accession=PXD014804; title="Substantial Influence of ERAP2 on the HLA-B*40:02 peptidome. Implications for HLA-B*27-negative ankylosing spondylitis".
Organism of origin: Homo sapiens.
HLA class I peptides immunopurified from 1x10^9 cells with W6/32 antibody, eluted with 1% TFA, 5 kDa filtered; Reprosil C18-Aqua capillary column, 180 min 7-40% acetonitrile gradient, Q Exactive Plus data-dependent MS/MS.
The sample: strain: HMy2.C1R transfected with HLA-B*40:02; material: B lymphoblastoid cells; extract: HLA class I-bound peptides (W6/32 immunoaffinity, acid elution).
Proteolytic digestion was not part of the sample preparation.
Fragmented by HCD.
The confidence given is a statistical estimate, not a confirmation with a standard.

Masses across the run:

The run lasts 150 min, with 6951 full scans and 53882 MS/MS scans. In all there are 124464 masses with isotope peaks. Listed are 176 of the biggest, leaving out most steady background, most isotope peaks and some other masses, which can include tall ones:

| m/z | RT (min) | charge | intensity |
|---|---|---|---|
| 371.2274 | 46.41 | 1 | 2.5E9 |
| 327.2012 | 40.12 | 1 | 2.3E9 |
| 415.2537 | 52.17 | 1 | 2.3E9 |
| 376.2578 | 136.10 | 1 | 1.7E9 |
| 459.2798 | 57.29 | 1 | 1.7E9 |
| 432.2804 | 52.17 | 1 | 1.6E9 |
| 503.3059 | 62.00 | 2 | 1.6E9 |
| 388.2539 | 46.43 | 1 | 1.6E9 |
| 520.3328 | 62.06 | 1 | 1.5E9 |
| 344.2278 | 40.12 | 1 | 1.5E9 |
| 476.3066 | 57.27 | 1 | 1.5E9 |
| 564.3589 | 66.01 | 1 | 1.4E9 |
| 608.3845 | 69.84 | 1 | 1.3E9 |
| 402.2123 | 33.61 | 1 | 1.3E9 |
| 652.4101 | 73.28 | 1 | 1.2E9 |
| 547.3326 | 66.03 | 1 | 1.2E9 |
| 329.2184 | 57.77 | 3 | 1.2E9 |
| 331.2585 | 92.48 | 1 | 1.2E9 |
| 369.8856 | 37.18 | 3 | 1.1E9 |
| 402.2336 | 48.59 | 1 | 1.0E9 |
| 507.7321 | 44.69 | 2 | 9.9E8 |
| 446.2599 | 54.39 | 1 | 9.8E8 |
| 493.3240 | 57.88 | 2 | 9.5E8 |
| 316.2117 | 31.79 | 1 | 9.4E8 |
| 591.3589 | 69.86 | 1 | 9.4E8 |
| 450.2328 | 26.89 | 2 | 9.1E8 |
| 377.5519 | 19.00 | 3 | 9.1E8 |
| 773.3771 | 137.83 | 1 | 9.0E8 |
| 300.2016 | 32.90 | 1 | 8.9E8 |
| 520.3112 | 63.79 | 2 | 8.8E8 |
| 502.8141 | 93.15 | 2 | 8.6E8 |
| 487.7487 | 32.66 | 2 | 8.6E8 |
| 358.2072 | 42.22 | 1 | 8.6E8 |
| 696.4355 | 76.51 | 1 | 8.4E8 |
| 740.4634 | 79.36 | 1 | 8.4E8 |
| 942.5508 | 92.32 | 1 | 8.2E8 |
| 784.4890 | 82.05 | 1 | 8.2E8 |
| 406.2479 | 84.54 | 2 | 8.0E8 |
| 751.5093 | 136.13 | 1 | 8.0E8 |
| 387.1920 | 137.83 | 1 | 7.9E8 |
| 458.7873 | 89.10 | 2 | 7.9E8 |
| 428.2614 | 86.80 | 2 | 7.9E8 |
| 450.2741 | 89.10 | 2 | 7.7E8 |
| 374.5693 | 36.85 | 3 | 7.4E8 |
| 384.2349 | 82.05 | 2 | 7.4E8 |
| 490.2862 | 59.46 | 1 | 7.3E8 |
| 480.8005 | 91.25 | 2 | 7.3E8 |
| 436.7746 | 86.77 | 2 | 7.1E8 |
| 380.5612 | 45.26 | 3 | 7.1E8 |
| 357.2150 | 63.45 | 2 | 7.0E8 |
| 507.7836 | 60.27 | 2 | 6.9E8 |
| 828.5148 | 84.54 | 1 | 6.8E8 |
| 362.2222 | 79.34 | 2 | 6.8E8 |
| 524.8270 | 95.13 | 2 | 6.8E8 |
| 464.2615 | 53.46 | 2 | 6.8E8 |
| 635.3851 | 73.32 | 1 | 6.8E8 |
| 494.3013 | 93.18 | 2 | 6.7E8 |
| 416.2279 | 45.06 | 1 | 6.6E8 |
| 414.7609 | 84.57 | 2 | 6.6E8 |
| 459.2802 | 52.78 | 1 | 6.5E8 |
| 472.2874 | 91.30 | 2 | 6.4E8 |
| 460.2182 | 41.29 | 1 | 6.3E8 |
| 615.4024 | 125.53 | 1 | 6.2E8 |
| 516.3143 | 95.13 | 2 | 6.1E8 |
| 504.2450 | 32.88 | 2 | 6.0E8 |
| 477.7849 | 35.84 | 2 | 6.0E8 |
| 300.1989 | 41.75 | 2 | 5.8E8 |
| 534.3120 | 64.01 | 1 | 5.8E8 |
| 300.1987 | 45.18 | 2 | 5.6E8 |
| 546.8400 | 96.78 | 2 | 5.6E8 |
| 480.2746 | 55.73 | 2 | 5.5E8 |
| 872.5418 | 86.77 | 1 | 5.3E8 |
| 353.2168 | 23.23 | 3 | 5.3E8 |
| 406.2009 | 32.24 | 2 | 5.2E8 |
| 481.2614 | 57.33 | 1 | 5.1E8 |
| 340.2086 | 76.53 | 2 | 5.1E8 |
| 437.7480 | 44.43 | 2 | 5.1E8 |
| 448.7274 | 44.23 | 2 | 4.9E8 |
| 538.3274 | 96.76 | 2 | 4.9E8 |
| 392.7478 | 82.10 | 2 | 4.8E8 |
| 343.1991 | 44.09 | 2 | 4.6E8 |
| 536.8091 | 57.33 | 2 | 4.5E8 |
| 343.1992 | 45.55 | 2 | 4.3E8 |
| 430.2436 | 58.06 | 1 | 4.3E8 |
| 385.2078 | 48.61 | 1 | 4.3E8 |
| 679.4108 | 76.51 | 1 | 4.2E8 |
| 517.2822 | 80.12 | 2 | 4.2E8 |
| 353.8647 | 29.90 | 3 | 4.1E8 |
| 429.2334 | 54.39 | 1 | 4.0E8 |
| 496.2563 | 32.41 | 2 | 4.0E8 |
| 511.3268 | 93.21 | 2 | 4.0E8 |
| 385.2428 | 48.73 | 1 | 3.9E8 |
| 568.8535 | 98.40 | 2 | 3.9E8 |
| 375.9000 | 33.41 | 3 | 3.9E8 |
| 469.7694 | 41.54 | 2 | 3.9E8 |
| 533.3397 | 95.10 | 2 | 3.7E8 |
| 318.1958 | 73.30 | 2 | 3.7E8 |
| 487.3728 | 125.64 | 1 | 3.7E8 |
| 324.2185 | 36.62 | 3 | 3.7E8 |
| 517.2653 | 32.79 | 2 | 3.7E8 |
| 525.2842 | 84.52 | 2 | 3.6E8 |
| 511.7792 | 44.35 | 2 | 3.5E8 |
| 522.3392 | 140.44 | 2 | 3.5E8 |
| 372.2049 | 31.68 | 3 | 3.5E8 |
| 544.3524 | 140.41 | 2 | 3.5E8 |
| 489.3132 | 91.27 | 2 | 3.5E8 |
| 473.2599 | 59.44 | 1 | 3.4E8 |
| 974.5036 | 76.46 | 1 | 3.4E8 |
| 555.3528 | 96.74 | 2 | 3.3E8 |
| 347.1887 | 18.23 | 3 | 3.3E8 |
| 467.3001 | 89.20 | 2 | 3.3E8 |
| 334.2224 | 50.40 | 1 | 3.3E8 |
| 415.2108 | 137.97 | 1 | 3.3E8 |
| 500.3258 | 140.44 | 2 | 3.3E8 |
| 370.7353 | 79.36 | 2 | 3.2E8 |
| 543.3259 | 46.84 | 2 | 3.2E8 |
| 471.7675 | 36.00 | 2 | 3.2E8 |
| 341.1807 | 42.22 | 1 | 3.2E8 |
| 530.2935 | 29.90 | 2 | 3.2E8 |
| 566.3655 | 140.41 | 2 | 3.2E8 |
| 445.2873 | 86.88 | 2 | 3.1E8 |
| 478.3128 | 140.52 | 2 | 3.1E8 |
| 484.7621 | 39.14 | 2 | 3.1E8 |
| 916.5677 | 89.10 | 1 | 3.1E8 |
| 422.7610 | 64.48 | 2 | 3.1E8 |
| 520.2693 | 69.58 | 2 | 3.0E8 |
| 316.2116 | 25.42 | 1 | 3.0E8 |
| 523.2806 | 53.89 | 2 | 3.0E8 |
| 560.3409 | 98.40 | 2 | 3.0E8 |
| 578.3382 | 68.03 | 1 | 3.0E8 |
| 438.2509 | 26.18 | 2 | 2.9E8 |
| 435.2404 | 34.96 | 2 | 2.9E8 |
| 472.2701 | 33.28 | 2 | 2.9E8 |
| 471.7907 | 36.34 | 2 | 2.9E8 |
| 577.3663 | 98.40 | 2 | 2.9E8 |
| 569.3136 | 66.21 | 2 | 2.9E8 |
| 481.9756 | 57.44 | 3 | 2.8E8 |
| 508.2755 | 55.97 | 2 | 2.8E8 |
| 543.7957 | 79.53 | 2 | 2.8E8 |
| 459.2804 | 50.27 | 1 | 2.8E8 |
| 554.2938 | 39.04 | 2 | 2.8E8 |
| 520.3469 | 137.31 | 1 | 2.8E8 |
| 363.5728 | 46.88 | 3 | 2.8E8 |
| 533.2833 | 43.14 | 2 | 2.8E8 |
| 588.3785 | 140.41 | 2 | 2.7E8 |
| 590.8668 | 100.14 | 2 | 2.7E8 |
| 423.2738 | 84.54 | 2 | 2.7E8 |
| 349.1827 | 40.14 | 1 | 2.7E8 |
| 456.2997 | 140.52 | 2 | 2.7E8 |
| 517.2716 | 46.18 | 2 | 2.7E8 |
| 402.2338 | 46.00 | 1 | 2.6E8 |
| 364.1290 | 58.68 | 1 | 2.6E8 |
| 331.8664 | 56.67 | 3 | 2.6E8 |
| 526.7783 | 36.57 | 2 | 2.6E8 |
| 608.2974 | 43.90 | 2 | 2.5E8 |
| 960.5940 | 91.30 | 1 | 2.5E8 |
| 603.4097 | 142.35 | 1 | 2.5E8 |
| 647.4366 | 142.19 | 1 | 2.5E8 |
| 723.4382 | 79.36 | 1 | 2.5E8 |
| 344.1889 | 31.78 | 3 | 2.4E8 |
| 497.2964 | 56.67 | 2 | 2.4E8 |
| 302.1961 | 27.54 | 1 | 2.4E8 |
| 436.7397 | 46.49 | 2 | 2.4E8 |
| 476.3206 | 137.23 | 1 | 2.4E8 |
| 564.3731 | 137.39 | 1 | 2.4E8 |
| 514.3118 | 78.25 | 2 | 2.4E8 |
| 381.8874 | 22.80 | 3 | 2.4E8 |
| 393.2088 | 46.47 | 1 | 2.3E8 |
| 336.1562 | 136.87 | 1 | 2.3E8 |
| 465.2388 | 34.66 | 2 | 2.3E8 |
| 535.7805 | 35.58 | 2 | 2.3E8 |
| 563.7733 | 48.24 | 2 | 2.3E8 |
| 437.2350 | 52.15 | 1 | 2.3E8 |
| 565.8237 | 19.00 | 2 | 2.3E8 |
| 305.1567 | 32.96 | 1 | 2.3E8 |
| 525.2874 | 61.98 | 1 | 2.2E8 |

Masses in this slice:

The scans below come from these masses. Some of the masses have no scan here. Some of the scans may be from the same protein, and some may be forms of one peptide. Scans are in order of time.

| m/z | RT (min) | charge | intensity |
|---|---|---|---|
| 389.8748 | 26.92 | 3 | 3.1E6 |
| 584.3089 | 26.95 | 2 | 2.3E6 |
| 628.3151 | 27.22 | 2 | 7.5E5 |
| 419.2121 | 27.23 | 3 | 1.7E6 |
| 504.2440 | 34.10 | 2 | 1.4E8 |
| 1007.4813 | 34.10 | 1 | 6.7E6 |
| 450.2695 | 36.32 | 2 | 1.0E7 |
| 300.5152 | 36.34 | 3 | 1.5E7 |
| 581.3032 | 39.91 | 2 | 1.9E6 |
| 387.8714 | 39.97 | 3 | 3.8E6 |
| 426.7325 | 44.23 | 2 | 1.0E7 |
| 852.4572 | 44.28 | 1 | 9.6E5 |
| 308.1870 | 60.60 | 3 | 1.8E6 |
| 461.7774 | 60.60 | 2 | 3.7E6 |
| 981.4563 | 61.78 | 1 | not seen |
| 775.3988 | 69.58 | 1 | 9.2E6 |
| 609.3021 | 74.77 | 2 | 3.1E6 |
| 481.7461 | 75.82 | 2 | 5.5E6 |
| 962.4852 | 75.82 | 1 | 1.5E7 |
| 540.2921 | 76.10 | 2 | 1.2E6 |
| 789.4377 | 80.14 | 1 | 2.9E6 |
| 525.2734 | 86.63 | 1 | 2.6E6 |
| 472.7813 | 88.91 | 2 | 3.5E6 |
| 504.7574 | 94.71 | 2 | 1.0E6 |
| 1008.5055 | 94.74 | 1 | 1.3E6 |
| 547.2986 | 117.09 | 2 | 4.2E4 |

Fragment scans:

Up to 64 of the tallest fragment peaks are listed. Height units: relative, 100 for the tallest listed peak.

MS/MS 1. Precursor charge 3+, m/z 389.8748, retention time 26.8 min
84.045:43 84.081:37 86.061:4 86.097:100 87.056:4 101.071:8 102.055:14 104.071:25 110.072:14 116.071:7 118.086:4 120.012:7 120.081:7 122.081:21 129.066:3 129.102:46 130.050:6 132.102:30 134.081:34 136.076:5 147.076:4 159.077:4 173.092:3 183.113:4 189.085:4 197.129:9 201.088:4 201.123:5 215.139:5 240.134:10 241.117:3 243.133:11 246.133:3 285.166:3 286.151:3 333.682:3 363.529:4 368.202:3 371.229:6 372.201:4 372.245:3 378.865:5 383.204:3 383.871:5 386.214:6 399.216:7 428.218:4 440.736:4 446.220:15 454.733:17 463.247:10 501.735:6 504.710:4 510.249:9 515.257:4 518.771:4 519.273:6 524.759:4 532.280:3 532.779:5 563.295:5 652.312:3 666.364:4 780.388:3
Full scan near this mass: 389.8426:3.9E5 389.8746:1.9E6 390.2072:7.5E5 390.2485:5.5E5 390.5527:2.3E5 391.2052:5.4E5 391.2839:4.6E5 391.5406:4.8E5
Assigned peaks: 132.102 y1 +L | 371.229 b3 +KEI | 666.364 b6 +SAH | 333.682 b6²⁺ | 454.733 b8²⁺ +NQ | 243.133 y2-NH3 | 240.134 b2-H2O | 241.117 b2-NH3 | 446.220 b8-NH3²⁺ | 510.249 b9-NH3²⁺ | 383.871 precursor-H2O³⁺ | 84.045 imm E-H2O | 84.081 imm K-NH3 | 86.097 imm L/I | 87.056 imm N | 101.071 imm Q | 102.055 imm E | 110.072 imm H
Candidate: KEISAHNQQL (firm, 99%)

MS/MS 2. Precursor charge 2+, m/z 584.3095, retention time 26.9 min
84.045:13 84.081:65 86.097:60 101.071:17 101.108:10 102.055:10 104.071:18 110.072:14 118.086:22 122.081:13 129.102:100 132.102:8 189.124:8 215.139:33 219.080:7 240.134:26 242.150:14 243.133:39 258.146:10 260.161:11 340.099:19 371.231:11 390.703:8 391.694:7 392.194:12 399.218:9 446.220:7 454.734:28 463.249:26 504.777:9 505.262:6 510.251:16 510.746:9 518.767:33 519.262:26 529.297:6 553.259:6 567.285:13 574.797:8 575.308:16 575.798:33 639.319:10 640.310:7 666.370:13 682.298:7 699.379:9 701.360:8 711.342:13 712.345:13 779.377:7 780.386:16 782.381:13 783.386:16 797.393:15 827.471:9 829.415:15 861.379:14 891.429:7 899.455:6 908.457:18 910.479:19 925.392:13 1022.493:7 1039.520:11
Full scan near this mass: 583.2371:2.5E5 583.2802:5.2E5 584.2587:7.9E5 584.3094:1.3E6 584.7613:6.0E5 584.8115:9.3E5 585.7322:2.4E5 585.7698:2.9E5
The same neutral mass as scan 1, at another charge and at about the same time. Recurring here: that scan's b3, b6, b8²⁺ and y1.
Assigned peaks: 132.102 y1 +L | 260.161 y2 +Q | 639.319 y5 +HNQ | 797.393 y7 +SA | 910.479 y8 +I | 1039.520 y9 +E | 258.146 b2 +KE | 371.231 b3 +I | 529.297 b5 +SA | 666.370 b6 +H | 390.703 b7²⁺ +N | 908.457 b8 +Q | 454.734 b8²⁺ | 518.767 b9²⁺ +Q | 242.150 y2-H2O | 243.133 y2-NH3 | 779.377 y7-H2O | 1022.493 y9-NH3 | 240.134 b2-H2O | 891.429 b8-NH3 | 446.220 b8-NH3²⁺ | 510.251 b9-NH3²⁺ | 101.108 a1 | 575.308 precursor-H2O²⁺ | 575.798 precursor-NH3²⁺ | 84.045 imm E-H2O | 84.081 imm K-NH3 | 86.097 imm L/I | 101.071 imm Q | 102.055 imm E | 110.072 imm H
Candidate: KEISAHNQQL (firm, 99%)

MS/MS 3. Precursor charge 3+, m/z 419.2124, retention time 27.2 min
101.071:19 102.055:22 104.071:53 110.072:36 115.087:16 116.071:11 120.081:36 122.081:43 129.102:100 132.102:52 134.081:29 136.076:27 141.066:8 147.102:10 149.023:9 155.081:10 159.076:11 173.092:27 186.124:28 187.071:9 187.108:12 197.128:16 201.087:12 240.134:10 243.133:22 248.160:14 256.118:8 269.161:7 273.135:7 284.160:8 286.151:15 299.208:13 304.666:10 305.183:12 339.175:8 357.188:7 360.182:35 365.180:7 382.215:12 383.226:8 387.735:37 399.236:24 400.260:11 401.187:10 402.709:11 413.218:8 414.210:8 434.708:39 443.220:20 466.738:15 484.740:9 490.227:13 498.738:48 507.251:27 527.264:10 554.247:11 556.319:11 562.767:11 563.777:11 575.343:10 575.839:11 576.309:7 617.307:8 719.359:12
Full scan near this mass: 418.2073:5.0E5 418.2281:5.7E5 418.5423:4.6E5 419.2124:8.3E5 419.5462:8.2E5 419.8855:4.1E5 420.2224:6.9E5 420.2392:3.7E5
Assigned peaks: 132.102 y1 +L | 286.151 b2 +RE | 399.236 b3 +I | 617.307 b5 +AM[Oxidation] | 434.708 b7²⁺ +HN | 498.738 b8²⁺ +Q | 562.767 b9²⁺ +Q | 243.133 y2-NH3 | 490.227 b8-NH3²⁺ | 101.071 imm Q | 102.055 imm E | 110.072 imm H
Candidate: REIAM[Oxidation]HNQQL (firm, 99%)

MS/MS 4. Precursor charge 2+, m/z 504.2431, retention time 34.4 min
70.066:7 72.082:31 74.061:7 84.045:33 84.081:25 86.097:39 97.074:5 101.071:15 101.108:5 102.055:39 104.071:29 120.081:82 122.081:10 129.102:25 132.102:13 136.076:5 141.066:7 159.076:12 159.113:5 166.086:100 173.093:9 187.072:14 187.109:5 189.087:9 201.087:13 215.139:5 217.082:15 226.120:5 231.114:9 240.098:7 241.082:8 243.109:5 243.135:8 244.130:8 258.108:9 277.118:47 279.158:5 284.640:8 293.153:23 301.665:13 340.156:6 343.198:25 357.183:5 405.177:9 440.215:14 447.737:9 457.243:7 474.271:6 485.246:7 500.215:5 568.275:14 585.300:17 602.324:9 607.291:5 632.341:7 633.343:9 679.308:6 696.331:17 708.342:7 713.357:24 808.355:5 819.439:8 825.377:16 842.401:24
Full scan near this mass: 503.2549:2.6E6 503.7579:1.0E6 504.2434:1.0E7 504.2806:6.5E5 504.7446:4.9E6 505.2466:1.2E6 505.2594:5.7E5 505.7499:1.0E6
Assigned peaks: 166.086 y1 +F | 244.130 b2 +KD | 343.198 b3 +V | 457.243 b4 +N | 585.300 b5 +Q | 293.153 b5²⁺ | 713.357 b6 +Q | 357.183 b6²⁺ | 842.401 b7 +E | 277.118 y2-H2O | 405.177 y3-H2O | 226.120 b2-H2O | 440.215 b4-NH3 | 568.275 b5-NH3 | 284.640 b5-NH3²⁺ | 696.331 b6-NH3 | 825.377 b7-NH3 | 101.108 a1 | 240.098 internal QE-H2O | 243.109 internal NQ | 258.108 internal QE | 72.082 imm V | 84.045 imm E-H2O | 84.081 imm K-NH3 | 101.071 imm Q | 102.055 imm E | 120.081 imm F
Candidate: KDVNQQEF (firm, 99%)

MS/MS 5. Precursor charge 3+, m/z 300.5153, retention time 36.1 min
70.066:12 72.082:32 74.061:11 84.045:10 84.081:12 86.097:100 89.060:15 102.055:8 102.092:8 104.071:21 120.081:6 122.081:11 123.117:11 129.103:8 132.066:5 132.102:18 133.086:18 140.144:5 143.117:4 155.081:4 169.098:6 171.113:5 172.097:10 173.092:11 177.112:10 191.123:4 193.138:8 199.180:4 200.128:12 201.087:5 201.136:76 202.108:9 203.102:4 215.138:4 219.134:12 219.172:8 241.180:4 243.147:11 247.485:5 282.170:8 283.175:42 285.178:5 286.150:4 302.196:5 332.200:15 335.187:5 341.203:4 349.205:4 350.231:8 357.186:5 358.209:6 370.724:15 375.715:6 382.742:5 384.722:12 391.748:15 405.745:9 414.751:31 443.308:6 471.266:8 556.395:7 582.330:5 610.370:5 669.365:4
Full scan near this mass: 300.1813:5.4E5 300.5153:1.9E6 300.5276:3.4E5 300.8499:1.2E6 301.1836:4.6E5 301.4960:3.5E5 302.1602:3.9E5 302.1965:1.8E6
Assigned peaks: 132.102 y1 +L | 219.134 y2 +S | 350.231 y6²⁺ | 414.751 y7²⁺ +E | 201.087 b2 +AE | 357.186 b3 +R | 582.330 b5 +PK | 341.203 b6²⁺ +V | 384.722 b7²⁺ +S | 215.138 y4-NH3²⁺ | 405.745 y7-H2O²⁺ | 332.200 b6-H2O²⁺ | 375.715 b7-H2O²⁺ | 173.092 a2 | 70.066 imm P | 72.082 imm V | 84.045 imm E-H2O | 84.081 imm K-NH3 | 86.097 imm L/I | 102.055 imm E
Candidate: AERPKVSL (firm, 99%)

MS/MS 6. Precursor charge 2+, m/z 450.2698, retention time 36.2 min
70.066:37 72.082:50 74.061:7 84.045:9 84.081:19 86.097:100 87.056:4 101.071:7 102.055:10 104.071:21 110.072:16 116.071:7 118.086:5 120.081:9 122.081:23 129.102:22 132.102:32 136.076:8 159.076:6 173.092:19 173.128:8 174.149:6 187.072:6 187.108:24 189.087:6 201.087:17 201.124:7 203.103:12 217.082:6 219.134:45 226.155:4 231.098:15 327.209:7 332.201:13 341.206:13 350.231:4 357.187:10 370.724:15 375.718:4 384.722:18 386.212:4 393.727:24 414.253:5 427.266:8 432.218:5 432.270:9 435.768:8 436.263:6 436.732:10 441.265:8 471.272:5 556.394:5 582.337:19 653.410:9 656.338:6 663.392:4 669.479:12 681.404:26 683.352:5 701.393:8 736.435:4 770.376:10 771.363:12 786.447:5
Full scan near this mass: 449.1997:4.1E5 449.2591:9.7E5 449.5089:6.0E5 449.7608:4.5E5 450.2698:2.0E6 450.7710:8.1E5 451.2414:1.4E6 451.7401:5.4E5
Same neutral mass as scan 5, in a different charge state and at about the same time. Recurring here: scan 5's b2, b3, b5, b6²⁺, b7²⁺, y1, y2 and y6²⁺.
Assigned peaks: 132.102 y1 +L | 219.134 y2 +S | 350.231 y6²⁺ | 201.087 b2 +AE | 357.187 b3 +R | 582.337 b5 +PK | 681.404 b6 +V | 341.206 b6²⁺ | 384.722 b7²⁺ +S | 201.124 y2-H2O | 663.392 b6-H2O | 332.201 b6-H2O²⁺ | 375.718 b7-H2O²⁺ | 173.092 a2 | 653.410 a6 | 441.265 precursor-H2O²⁺ | 187.108 internal VS | 226.155 internal PK | 70.066 imm P | 72.082 imm V | 84.045 imm E-H2O | 84.081 imm K-NH3 | 86.097 imm L/I | 102.055 imm E
Candidate: AERPKVSL (good, 95%)

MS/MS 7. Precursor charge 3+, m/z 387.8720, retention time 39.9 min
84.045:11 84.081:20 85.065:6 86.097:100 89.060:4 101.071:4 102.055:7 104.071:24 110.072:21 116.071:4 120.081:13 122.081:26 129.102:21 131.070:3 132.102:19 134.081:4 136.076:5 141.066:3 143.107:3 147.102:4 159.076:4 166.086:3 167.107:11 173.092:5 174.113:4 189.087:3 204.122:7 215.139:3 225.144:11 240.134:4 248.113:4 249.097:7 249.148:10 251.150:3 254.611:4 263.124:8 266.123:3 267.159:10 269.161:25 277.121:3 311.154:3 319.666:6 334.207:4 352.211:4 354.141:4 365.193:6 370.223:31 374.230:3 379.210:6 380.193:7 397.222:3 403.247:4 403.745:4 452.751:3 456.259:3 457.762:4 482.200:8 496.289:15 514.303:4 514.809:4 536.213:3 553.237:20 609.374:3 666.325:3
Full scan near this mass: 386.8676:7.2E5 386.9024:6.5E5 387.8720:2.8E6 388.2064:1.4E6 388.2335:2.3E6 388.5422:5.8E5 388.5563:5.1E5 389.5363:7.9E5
Assigned peaks: 132.102 y1 +L | 269.161 y2 +H | 397.222 y3 +Q | 496.289 y4 +V | 609.374 y5 +I | 354.141 b3 +SEH | 482.200 b4 +Q | 553.237 b5 +A | 277.121 b5²⁺ | 666.325 b6 +I | 251.150 y2-H2O | 379.210 y3-H2O | 380.193 y3-NH3 | 240.134 y4-NH3²⁺ | 536.213 b5-NH3 | 189.087 a2 | 266.123 internal HQ | 365.193 internal VQH | 84.045 imm E-H2O | 86.097 imm L/I | 101.071 imm Q | 102.055 imm E | 110.072 imm H
Candidate: SEHQAIVQHL (firm, 99%)

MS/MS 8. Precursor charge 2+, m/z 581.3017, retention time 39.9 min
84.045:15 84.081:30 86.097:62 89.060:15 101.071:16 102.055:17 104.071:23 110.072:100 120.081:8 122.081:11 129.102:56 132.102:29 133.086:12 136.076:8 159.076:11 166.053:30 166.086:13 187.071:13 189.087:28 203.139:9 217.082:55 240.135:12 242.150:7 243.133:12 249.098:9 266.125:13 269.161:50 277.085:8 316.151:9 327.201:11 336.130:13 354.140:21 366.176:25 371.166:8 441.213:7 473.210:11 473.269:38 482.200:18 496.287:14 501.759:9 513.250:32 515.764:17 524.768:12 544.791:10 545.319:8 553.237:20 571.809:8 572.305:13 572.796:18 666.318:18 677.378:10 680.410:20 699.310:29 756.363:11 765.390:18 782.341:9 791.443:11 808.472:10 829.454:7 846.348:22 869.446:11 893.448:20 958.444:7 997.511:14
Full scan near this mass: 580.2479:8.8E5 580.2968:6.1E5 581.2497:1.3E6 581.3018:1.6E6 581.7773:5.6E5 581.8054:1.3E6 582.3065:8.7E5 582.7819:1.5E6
Same neutral mass as scan 7, at another charge and at about the same time. Recurring here: that scan's b3, b4, b5, b6, y1, y2 and y4.
Assigned peaks: 132.102 y1 +L | 269.161 y2 +H | 496.287 y4 +VQ | 680.410 y6 +AI | 808.472 y7 +Q | 473.269 y8²⁺ +H | 217.082 b2 +SE | 354.140 b3 +H | 482.200 b4 +Q | 553.237 b5 +A | 666.318 b6 +I | 765.390 b7 +V | 893.448 b8 +Q | 791.443 y7-NH3 | 336.130 b3-H2O | 189.087 a2 | 572.305 precursor-H2O²⁺ | 572.796 precursor-NH3²⁺ | 266.125 internal HQ | 84.045 imm E-H2O | 86.097 imm L/I | 101.071 imm Q | 102.055 imm E | 110.072 imm H
Candidate: SEHQAIVQHL (firm, 99%)

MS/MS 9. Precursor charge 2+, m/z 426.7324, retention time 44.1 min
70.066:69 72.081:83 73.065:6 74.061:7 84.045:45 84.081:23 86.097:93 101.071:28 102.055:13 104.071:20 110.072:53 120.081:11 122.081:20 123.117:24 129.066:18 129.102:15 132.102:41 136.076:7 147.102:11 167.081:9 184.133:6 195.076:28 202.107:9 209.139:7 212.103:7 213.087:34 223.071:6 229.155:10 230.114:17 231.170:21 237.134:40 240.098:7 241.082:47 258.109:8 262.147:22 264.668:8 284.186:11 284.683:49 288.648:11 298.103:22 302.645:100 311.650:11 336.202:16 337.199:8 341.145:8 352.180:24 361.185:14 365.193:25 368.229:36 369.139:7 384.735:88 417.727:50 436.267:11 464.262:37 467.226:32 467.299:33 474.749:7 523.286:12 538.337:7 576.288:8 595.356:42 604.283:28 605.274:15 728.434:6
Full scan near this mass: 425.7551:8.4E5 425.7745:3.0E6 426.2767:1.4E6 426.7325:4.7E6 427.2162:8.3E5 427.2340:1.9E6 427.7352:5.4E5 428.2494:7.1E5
Assigned peaks: 132.102 y1 +L | 231.170 y2 +V | 368.229 y3 +H | 467.299 y4 +V | 538.337 y5 +A | 595.356 y6 +G | 258.109 b2 +QE | 311.650 b6²⁺ | 361.185 b7²⁺ +V | 240.098 b2-H2O | 241.082 b2-NH3 | 298.103 b3-NH3 | 369.139 b4-NH3 | 467.226 b5-H2O | 604.283 b6-H2O | 605.274 b6-NH3 | 302.645 b6-H2O²⁺ | 352.180 b7-H2O²⁺ | 101.071 a1 | 230.114 a2 | 417.727 precursor-H2O²⁺ | 129.066 internal GA | 209.139 internal VH-CO | 237.134 internal VH | 336.202 internal VHV | 365.193 internal GAVH | 72.081 imm V | 84.045 imm E-H2O | 86.097 imm L/I | 102.055 imm E | 110.072 imm H
Candidate: QEGAVHVL (firm, 99%)

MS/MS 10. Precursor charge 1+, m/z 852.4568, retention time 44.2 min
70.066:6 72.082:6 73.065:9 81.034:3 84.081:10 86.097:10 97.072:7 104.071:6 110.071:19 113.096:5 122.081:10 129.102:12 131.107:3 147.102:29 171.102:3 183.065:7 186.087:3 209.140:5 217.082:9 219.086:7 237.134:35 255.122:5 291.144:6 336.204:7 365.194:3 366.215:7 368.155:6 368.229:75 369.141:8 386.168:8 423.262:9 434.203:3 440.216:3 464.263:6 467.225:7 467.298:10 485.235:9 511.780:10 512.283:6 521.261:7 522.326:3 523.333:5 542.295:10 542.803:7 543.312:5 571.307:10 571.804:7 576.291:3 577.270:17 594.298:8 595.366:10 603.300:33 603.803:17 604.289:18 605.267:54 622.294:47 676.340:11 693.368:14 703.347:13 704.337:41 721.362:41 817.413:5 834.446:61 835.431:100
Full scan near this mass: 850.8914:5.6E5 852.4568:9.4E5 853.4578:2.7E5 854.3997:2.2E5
Assigned peaks: 368.229 y3 +HVL | 467.298 y4 +V | 386.168 b3 +QEQ | 485.235 b4 +V | 622.294 b5 +H | 721.362 b6 +V | 467.225 b4-H2O | 604.289 b5-H2O | 605.267 b5-NH3 | 703.347 b6-H2O | 704.337 b6-NH3 | 594.298 a5 | 693.368 a6 | 834.446 precursor-H2O | 835.431 precursor-NH3 | 209.140 internal VH-CO | 237.134 internal VH | 336.204 internal VHV | 365.194 internal QVH | 464.263 internal QVHV | 72.082 imm V | 86.097 imm L/I | 110.071 imm H
Candidate: QEQVHVL (tentative, 45%); or QEGAVHVL (tentative, 40%)
More than one sequence is compatible with the scan.

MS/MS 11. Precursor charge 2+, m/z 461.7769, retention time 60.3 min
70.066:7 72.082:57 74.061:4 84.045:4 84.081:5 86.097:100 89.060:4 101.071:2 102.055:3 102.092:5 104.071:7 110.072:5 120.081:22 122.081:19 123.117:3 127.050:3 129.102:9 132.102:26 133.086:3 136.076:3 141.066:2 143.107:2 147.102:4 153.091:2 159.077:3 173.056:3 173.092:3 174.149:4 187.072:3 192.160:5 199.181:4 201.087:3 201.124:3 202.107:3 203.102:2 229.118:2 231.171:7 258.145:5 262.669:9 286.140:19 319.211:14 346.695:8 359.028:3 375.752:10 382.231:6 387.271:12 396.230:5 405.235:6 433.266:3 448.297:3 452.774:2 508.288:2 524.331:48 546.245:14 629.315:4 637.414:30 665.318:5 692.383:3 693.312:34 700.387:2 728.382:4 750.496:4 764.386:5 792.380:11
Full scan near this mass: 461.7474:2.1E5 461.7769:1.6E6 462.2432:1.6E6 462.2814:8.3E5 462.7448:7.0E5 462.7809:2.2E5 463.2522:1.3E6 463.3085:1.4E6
Assigned peaks: 132.102 y1 +L | 231.171 y2 +V | 387.271 y3 +R | 524.331 y4 +H | 262.669 y4²⁺ | 637.414 y5 +L | 319.211 y5²⁺ | 750.496 y6 +I | 375.752 y6²⁺ | 433.266 y7²⁺ +D | 173.056 b2 +GD | 286.140 b3 +I | 692.383 b6 +LHR | 346.695 b6²⁺ | 396.230 b7²⁺ +V | 258.145 a3 | 452.774 precursor-H2O²⁺ | 201.124 internal DI-CO | 229.118 internal DI | 72.082 imm V | 86.097 imm L/I | 110.072 imm H
Candidate: GDILHRVL (firm, 99%)

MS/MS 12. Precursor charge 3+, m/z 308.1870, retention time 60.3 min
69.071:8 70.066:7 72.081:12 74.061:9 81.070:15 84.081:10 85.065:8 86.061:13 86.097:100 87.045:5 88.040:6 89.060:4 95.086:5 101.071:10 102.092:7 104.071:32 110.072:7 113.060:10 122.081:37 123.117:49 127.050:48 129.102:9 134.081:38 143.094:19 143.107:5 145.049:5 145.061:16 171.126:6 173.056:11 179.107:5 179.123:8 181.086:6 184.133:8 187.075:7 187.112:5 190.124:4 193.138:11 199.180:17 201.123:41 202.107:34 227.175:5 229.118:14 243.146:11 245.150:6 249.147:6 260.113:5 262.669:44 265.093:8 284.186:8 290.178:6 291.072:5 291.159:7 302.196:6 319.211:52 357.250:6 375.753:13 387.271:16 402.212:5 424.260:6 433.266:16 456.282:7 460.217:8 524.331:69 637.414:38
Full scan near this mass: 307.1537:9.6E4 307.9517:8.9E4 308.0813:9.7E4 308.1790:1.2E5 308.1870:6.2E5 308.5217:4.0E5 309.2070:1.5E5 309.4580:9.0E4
The same neutral mass as scan 11, in a different charge state and at about the same time. Shared peaks include scan 11's b2, y3, y4, y4²⁺, y5, y5²⁺, y6²⁺ and y7²⁺.
Assigned peaks: 387.271 y3 +RVL | 524.331 y4 +H | 262.669 y4²⁺ | 637.414 y5 +L | 319.211 y5²⁺ | 375.753 y6²⁺ +I | 433.266 y7²⁺ +D | 173.056 b2 +GD | 424.260 y7-H2O²⁺ | 145.061 a2 | 72.081 imm V | 86.097 imm L/I | 88.040 imm D | 110.072 imm H
Candidate: GDILHRVL (firm, 99%)

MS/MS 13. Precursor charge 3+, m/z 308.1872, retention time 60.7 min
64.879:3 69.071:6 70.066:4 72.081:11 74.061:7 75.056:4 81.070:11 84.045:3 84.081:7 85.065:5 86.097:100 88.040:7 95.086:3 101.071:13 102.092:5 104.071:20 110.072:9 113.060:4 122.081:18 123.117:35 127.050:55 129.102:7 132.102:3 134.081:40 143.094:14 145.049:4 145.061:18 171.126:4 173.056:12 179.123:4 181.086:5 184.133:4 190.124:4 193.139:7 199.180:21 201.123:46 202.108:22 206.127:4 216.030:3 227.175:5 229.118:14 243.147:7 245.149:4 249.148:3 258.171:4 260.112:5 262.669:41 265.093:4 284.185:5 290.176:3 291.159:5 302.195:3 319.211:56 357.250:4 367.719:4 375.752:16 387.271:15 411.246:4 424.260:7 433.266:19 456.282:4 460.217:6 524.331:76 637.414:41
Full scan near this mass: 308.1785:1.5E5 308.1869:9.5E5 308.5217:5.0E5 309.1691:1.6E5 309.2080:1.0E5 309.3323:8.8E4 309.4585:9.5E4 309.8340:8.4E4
The same neutral mass as scan 11, in a different charge state and at about the same time. Shared peaks include that scan's y1, y3, y4, y4²⁺, y5, y5²⁺, y6²⁺ and y7²⁺.
Assigned peaks: 132.102 y1 +L | 387.271 y3 +RV | 524.331 y4 +H | 262.669 y4²⁺ | 637.414 y5 +L | 319.211 y5²⁺ | 375.752 y6²⁺ +I | 433.266 y7²⁺ +D | 173.056 b2 +GD | 424.260 y7-H2O²⁺ | 145.061 a2 | 199.180 internal IL-CO | 201.123 internal DI-CO | 227.175 internal IL | 229.118 internal DI | 72.081 imm V | 86.097 imm L/I | 88.040 imm D | 110.072 imm H
Candidate: GDILHRVL (firm, 99%)

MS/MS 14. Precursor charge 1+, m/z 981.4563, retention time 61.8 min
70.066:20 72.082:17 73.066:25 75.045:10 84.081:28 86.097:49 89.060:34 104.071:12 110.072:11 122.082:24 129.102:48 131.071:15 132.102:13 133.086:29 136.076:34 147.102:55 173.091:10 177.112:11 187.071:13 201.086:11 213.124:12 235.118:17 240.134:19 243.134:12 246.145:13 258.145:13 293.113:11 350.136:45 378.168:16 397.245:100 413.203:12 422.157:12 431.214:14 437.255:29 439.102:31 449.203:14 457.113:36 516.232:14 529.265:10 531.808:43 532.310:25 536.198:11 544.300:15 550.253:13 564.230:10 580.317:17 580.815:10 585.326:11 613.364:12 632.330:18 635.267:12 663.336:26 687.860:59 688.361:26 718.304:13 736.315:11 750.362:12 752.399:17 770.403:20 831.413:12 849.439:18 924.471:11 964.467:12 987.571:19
Assigned peaks: 132.102 y1 +L | 246.145 y2 +N | 632.330 y6 | 187.071 b2 +GE | 350.136 b3 +Y | 449.203 b4 +V | 564.230 b5 +D | 635.267 b6 +A | 736.315 b7 +T | 516.232 y5-NH3 | 718.304 b7-H2O | 378.168 internal YVD | 72.082 imm V | 86.097 imm L/I | 136.076 imm Y
Candidate: GEYVDATNL (firm, 99%)

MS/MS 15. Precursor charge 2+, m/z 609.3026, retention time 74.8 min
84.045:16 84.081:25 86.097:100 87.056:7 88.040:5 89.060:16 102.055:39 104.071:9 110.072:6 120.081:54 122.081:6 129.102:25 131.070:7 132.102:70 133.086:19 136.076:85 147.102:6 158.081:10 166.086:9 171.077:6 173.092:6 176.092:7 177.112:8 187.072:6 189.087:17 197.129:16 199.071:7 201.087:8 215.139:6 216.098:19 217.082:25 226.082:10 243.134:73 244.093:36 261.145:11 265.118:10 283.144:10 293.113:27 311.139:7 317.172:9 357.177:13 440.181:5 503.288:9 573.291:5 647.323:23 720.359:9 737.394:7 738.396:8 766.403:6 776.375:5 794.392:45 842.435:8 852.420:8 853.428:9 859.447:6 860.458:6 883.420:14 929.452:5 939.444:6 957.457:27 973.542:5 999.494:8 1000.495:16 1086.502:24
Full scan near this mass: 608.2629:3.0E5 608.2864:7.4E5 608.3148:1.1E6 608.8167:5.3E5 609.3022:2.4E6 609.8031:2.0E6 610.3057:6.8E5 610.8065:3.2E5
Assigned peaks: no ion series assigned
Candidate: no peptide assigned

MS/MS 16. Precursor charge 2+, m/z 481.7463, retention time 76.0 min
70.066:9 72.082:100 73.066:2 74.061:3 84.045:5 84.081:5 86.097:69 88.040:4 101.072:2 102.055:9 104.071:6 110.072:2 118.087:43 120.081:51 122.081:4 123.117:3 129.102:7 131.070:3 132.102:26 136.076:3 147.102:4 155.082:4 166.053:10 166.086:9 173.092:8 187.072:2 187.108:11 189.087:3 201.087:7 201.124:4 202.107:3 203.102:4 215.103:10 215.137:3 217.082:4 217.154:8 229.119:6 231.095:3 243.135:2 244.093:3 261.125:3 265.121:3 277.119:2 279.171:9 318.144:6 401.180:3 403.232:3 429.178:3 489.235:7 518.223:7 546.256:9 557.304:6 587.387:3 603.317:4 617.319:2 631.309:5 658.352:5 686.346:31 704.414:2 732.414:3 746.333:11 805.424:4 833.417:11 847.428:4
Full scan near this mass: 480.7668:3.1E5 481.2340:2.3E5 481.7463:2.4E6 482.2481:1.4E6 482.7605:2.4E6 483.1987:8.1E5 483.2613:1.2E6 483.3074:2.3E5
Assigned peaks: 118.087 y1 +V | 217.154 y2 +V | 201.087 b2 +AE | 518.223 b5 +GPY | 631.309 b6 +I | 746.333 b7 +D | 173.092 a2 | 603.317 a6 | 155.082 internal GP | 187.072 internal EG | 187.108 internal DV-CO | 201.124 internal ID-CO | 215.103 internal DV | 229.119 internal ID | 261.125 internal PY | 318.144 internal GPY | 489.235 internal PYID | 70.066 imm P | 72.082 imm V | 84.045 imm E-H2O | 86.097 imm L/I | 88.040 imm D | 102.055 imm E | 136.076 imm Y
Candidate: AEGPYIDVV (firm, 98%)

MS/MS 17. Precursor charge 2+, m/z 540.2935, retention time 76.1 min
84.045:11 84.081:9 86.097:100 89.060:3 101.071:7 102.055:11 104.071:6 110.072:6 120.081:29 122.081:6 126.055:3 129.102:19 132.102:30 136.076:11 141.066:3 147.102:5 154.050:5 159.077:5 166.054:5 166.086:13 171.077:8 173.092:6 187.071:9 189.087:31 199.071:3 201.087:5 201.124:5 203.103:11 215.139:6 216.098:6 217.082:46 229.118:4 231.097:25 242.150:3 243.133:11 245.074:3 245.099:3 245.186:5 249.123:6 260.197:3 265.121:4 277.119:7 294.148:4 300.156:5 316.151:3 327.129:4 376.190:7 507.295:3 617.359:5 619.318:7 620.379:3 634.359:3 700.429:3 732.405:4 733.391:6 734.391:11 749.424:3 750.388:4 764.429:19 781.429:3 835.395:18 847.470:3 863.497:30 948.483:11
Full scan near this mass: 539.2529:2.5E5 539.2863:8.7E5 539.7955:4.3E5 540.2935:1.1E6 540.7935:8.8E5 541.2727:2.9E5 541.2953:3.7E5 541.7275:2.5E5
Assigned peaks: 132.102 y1 +I | 245.186 y2 +L | 617.359 y5 +RTD | 764.429 y6 +F | 863.497 y7 +V | 217.082 b2 +SE | 316.151 b3 +V | 619.318 b5 +FR | 835.395 b7 +TD | 948.483 b8 +L | 199.071 b2-H2O | 189.087 a2 | 201.124 internal EV-CO | 229.118 internal EV | 84.045 imm E-H2O | 86.097 imm L/I | 102.055 imm E | 120.081 imm F
Candidate: SEVFRTDLI (good, 90%)

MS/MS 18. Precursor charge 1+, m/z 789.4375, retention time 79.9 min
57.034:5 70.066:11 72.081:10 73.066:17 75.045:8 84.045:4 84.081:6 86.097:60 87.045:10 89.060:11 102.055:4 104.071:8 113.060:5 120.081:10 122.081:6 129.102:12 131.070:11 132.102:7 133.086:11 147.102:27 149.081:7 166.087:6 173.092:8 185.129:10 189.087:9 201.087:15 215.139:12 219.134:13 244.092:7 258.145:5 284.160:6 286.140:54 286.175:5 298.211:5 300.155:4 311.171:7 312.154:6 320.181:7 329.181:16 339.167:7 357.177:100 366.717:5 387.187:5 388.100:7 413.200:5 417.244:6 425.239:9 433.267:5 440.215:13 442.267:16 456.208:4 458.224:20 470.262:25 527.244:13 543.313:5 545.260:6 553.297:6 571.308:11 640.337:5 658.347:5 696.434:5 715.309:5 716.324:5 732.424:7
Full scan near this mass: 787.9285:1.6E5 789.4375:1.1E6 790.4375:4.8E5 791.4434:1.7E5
Assigned peaks: 132.102 y1 +L | 219.134 y2 +S | 320.181 y3 +T | 433.267 y4 +I | 286.140 b3 +GDL | 357.177 b4 +A | 470.262 b5 +I | 571.308 b6 +T | 658.347 b7 +S | 339.167 b4-H2O | 553.297 b6-H2O | 640.337 b7-H2O | 258.145 a3 | 329.181 a4 | 442.267 a5 | 543.313 a6 | 185.129 internal LA | 189.087 internal TS | 215.139 internal IT | 286.175 internal AIT | 298.211 internal LAI | 300.155 internal DLA | 86.097 imm L/I
Candidate: GDLAITSL (good, 85%); or AVDALTSI (speculative, 10%)
More than one sequence is compatible with the scan.

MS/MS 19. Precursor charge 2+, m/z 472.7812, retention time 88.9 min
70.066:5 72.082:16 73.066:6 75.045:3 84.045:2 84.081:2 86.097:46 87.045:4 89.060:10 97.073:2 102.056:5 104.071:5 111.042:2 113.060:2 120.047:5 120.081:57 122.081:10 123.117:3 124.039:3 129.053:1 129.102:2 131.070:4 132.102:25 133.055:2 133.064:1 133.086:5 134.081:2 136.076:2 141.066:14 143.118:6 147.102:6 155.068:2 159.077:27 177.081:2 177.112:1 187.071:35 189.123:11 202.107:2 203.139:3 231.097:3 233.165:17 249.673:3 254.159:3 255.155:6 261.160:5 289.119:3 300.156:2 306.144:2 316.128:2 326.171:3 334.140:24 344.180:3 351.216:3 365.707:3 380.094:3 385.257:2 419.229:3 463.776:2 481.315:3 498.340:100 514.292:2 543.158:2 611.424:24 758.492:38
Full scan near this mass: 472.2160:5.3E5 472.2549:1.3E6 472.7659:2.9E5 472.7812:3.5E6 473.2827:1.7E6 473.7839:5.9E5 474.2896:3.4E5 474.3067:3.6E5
Assigned peaks: 132.102 y1 +L | 498.340 y4 +PRL | 249.673 y4²⁺ | 611.424 y5 +L | 758.492 y6 +F | 187.071 b2 +GE | 334.140 b3 +F | 481.315 y4-NH3 | 316.128 b3-H2O | 159.077 a2 | 306.144 a3 | 463.776 precursor-H2O²⁺ | 233.165 internal FL-CO | 254.159 internal PR | 261.160 internal FL | 70.066 imm P | 84.045 imm E-H2O | 86.097 imm L/I | 102.056 imm E | 120.081 imm F
Candidate: GEFLPRLL (firm, 99%)

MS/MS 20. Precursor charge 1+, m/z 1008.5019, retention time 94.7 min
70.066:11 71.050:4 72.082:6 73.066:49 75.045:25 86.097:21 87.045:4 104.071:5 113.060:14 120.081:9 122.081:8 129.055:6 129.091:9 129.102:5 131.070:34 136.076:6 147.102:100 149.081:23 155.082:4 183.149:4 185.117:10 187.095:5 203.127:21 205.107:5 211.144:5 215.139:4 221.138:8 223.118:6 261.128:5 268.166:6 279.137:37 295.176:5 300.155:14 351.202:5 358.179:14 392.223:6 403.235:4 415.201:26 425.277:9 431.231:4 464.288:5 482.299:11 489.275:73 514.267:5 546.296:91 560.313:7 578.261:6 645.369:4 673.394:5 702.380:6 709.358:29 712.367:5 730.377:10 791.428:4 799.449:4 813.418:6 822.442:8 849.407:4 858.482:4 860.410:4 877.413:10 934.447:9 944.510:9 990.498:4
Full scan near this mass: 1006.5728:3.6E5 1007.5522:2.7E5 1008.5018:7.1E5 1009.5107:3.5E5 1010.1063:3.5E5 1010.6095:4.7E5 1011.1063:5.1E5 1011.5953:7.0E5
Assigned peaks: 279.137 y2 +M[Oxidation]L | 392.223 y3 +L | 489.275 y4 +P | 546.296 y5 +G | 709.358 y6 +Y | 822.442 y7 +L | 300.155 b3 +GEL | 730.377 b7 | 877.413 b8 +M[Oxidation] | 215.139 y2-CH4SO | 261.128 y2-H2O | 425.277 y4-CH4SO | 482.299 y5-CH4SO | 712.367 b7-H2O | 813.418 b8-CH4SO | 702.380 a7 | 944.510 precursor-CH4SO | 990.498 precursor-H2O | 268.166 internal GPL | 358.179 internal PLM[Oxidation] | 415.201 internal GPLM[Oxidation] | 431.231 internal LYGP | 70.066 imm P | 86.097 imm L/I | 136.076 imm Y
Candidate: GELYGPLM[Oxidation]L (good, 90%)

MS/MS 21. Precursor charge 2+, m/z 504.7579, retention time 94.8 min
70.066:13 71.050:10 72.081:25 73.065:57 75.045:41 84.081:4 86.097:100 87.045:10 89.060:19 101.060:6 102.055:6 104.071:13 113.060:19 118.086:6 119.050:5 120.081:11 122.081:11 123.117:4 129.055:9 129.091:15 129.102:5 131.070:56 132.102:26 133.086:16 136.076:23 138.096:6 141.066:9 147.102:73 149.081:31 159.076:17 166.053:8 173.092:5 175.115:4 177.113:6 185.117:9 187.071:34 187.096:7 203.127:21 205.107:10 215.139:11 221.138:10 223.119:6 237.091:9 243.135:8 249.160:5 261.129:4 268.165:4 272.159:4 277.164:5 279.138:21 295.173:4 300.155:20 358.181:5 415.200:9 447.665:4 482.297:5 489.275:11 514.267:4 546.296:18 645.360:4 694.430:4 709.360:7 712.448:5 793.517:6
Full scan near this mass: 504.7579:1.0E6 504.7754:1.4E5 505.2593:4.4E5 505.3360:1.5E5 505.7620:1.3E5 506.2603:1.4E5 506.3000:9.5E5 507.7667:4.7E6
Same neutral mass as scan 20, at another charge and at about the same time. Recurring here: scan 20's b3, y2, y4, y5 and y6.
Assigned peaks: 132.102 y1 +L | 279.138 y2 +M[Oxidation] | 489.275 y4 +PL | 546.296 y5 +G | 709.360 y6 +Y | 187.071 b2 +GE | 300.155 b3 +L | 215.139 y2-CH4SO | 482.297 y5-CH4SO | 645.360 y6-CH4SO | 159.076 a2 | 272.159 a3 | 268.165 internal GPL | 358.181 internal PLM[Oxidation] | 415.200 internal GPLM[Oxidation] | 70.066 imm P | 86.097 imm L/I | 102.055 imm E | 136.076 imm Y
Candidate: GELYGPLM[Oxidation]L (firm, 99%)

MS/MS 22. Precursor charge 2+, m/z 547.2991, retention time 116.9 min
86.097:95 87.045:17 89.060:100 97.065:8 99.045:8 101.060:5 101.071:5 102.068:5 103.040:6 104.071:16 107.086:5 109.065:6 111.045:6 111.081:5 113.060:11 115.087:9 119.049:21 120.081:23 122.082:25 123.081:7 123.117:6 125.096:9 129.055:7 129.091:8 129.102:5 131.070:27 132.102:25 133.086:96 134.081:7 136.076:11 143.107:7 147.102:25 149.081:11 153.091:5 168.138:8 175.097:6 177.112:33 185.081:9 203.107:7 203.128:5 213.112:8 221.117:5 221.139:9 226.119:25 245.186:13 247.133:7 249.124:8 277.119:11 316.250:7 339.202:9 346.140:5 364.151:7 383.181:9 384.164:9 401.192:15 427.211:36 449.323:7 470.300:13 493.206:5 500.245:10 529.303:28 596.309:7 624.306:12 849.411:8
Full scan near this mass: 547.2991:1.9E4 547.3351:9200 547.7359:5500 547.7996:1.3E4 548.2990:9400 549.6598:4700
Assigned peaks: 132.102 y1 +L | 245.186 y2 +L | 470.300 y4 +PQ | 277.119 b2 +FE | 364.151 b3 +S | 624.306 b5 +FL | 849.411 b7 +PQ | 346.140 b3-H2O | 493.206 b4-H2O | 249.124 a2 | 596.309 a5 | 339.202 internal LPQ | 86.097 imm L/I | 101.071 imm Q | 120.081 imm F
Candidate: FESFLPQLL (firm, 99%)

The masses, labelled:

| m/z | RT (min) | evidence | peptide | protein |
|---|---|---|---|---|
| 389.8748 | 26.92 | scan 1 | KEISAHNQQL | DOT1L |
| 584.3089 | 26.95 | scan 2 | KEISAHNQQL | DOT1L |
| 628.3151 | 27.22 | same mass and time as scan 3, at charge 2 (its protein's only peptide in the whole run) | REIAM[Oxidation]HNQQL | PRDM13 (rests on one peptide) |
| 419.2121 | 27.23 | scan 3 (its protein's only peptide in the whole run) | REIAM[Oxidation]HNQQL | PRDM13 (rests on one peptide) |
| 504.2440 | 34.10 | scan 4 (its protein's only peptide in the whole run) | KDVNQQEF | RPS19 (rests on one peptide) |
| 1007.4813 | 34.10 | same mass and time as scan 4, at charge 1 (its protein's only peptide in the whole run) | KDVNQQEF | RPS19 (rests on one peptide) |
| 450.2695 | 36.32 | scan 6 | AERPKVSL | JADE2 |
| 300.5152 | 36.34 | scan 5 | AERPKVSL | JADE2 |
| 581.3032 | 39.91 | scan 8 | SEHQAIVQHL | PDCD11 |
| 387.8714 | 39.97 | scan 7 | SEHQAIVQHL | PDCD11 |
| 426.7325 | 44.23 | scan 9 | QEGAVHVL | SNX14 |
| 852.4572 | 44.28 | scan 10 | QEQVHVL (only a guess) | - |
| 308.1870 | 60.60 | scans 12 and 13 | GDILHRVL | PDCD11 |
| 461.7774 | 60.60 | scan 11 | GDILHRVL | PDCD11 |
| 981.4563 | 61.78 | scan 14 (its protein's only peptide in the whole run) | GEYVDATNL | HEXB (rests on one peptide) |
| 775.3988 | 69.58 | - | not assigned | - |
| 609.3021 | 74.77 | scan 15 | not assigned | - |
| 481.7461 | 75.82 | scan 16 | AEGPYIDVV | SNX14 |
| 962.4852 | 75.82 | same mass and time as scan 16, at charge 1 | AEGPYIDVV | SNX14 |
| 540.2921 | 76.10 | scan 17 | SEVFRTDLI | JADE2 (or a close relative) |
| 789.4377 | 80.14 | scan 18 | GDLAITSL | PDCD11 |
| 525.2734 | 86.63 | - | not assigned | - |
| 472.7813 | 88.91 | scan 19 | GEFLPRLL | USP28 |
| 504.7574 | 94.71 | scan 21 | GELYGPLM[Oxidation]L | YIPF3 |
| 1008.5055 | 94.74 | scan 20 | GELYGPLM[Oxidation]L | YIPF3 |
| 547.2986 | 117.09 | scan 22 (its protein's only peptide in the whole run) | FESFLPQLL | UBE2H (rests on one peptide) |

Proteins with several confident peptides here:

- Scans 5, 6 and 17: 2 peptides of E3 ubiquitin-protein ligase Jade-2 (JADE2, Q9NQC1). These scans cover residues 50-58 and 736-743 of its 790 residues. 1 of the peptides could also come from a close relative.
- Scans 7, 8, 11, 12, 13 and 18: 3 peptides of Protein RRP5 homolog (PDCD11, Q14690). These scans cover residues 686-693, 805-812 and 926-935 of its 1871 residues.
- Scans 9 and 16: 2 peptides of Sorting nexin-14 (SNX14, Q9Y5W7). These scans cover residues 356-363 and 423-431 of its 946 residues.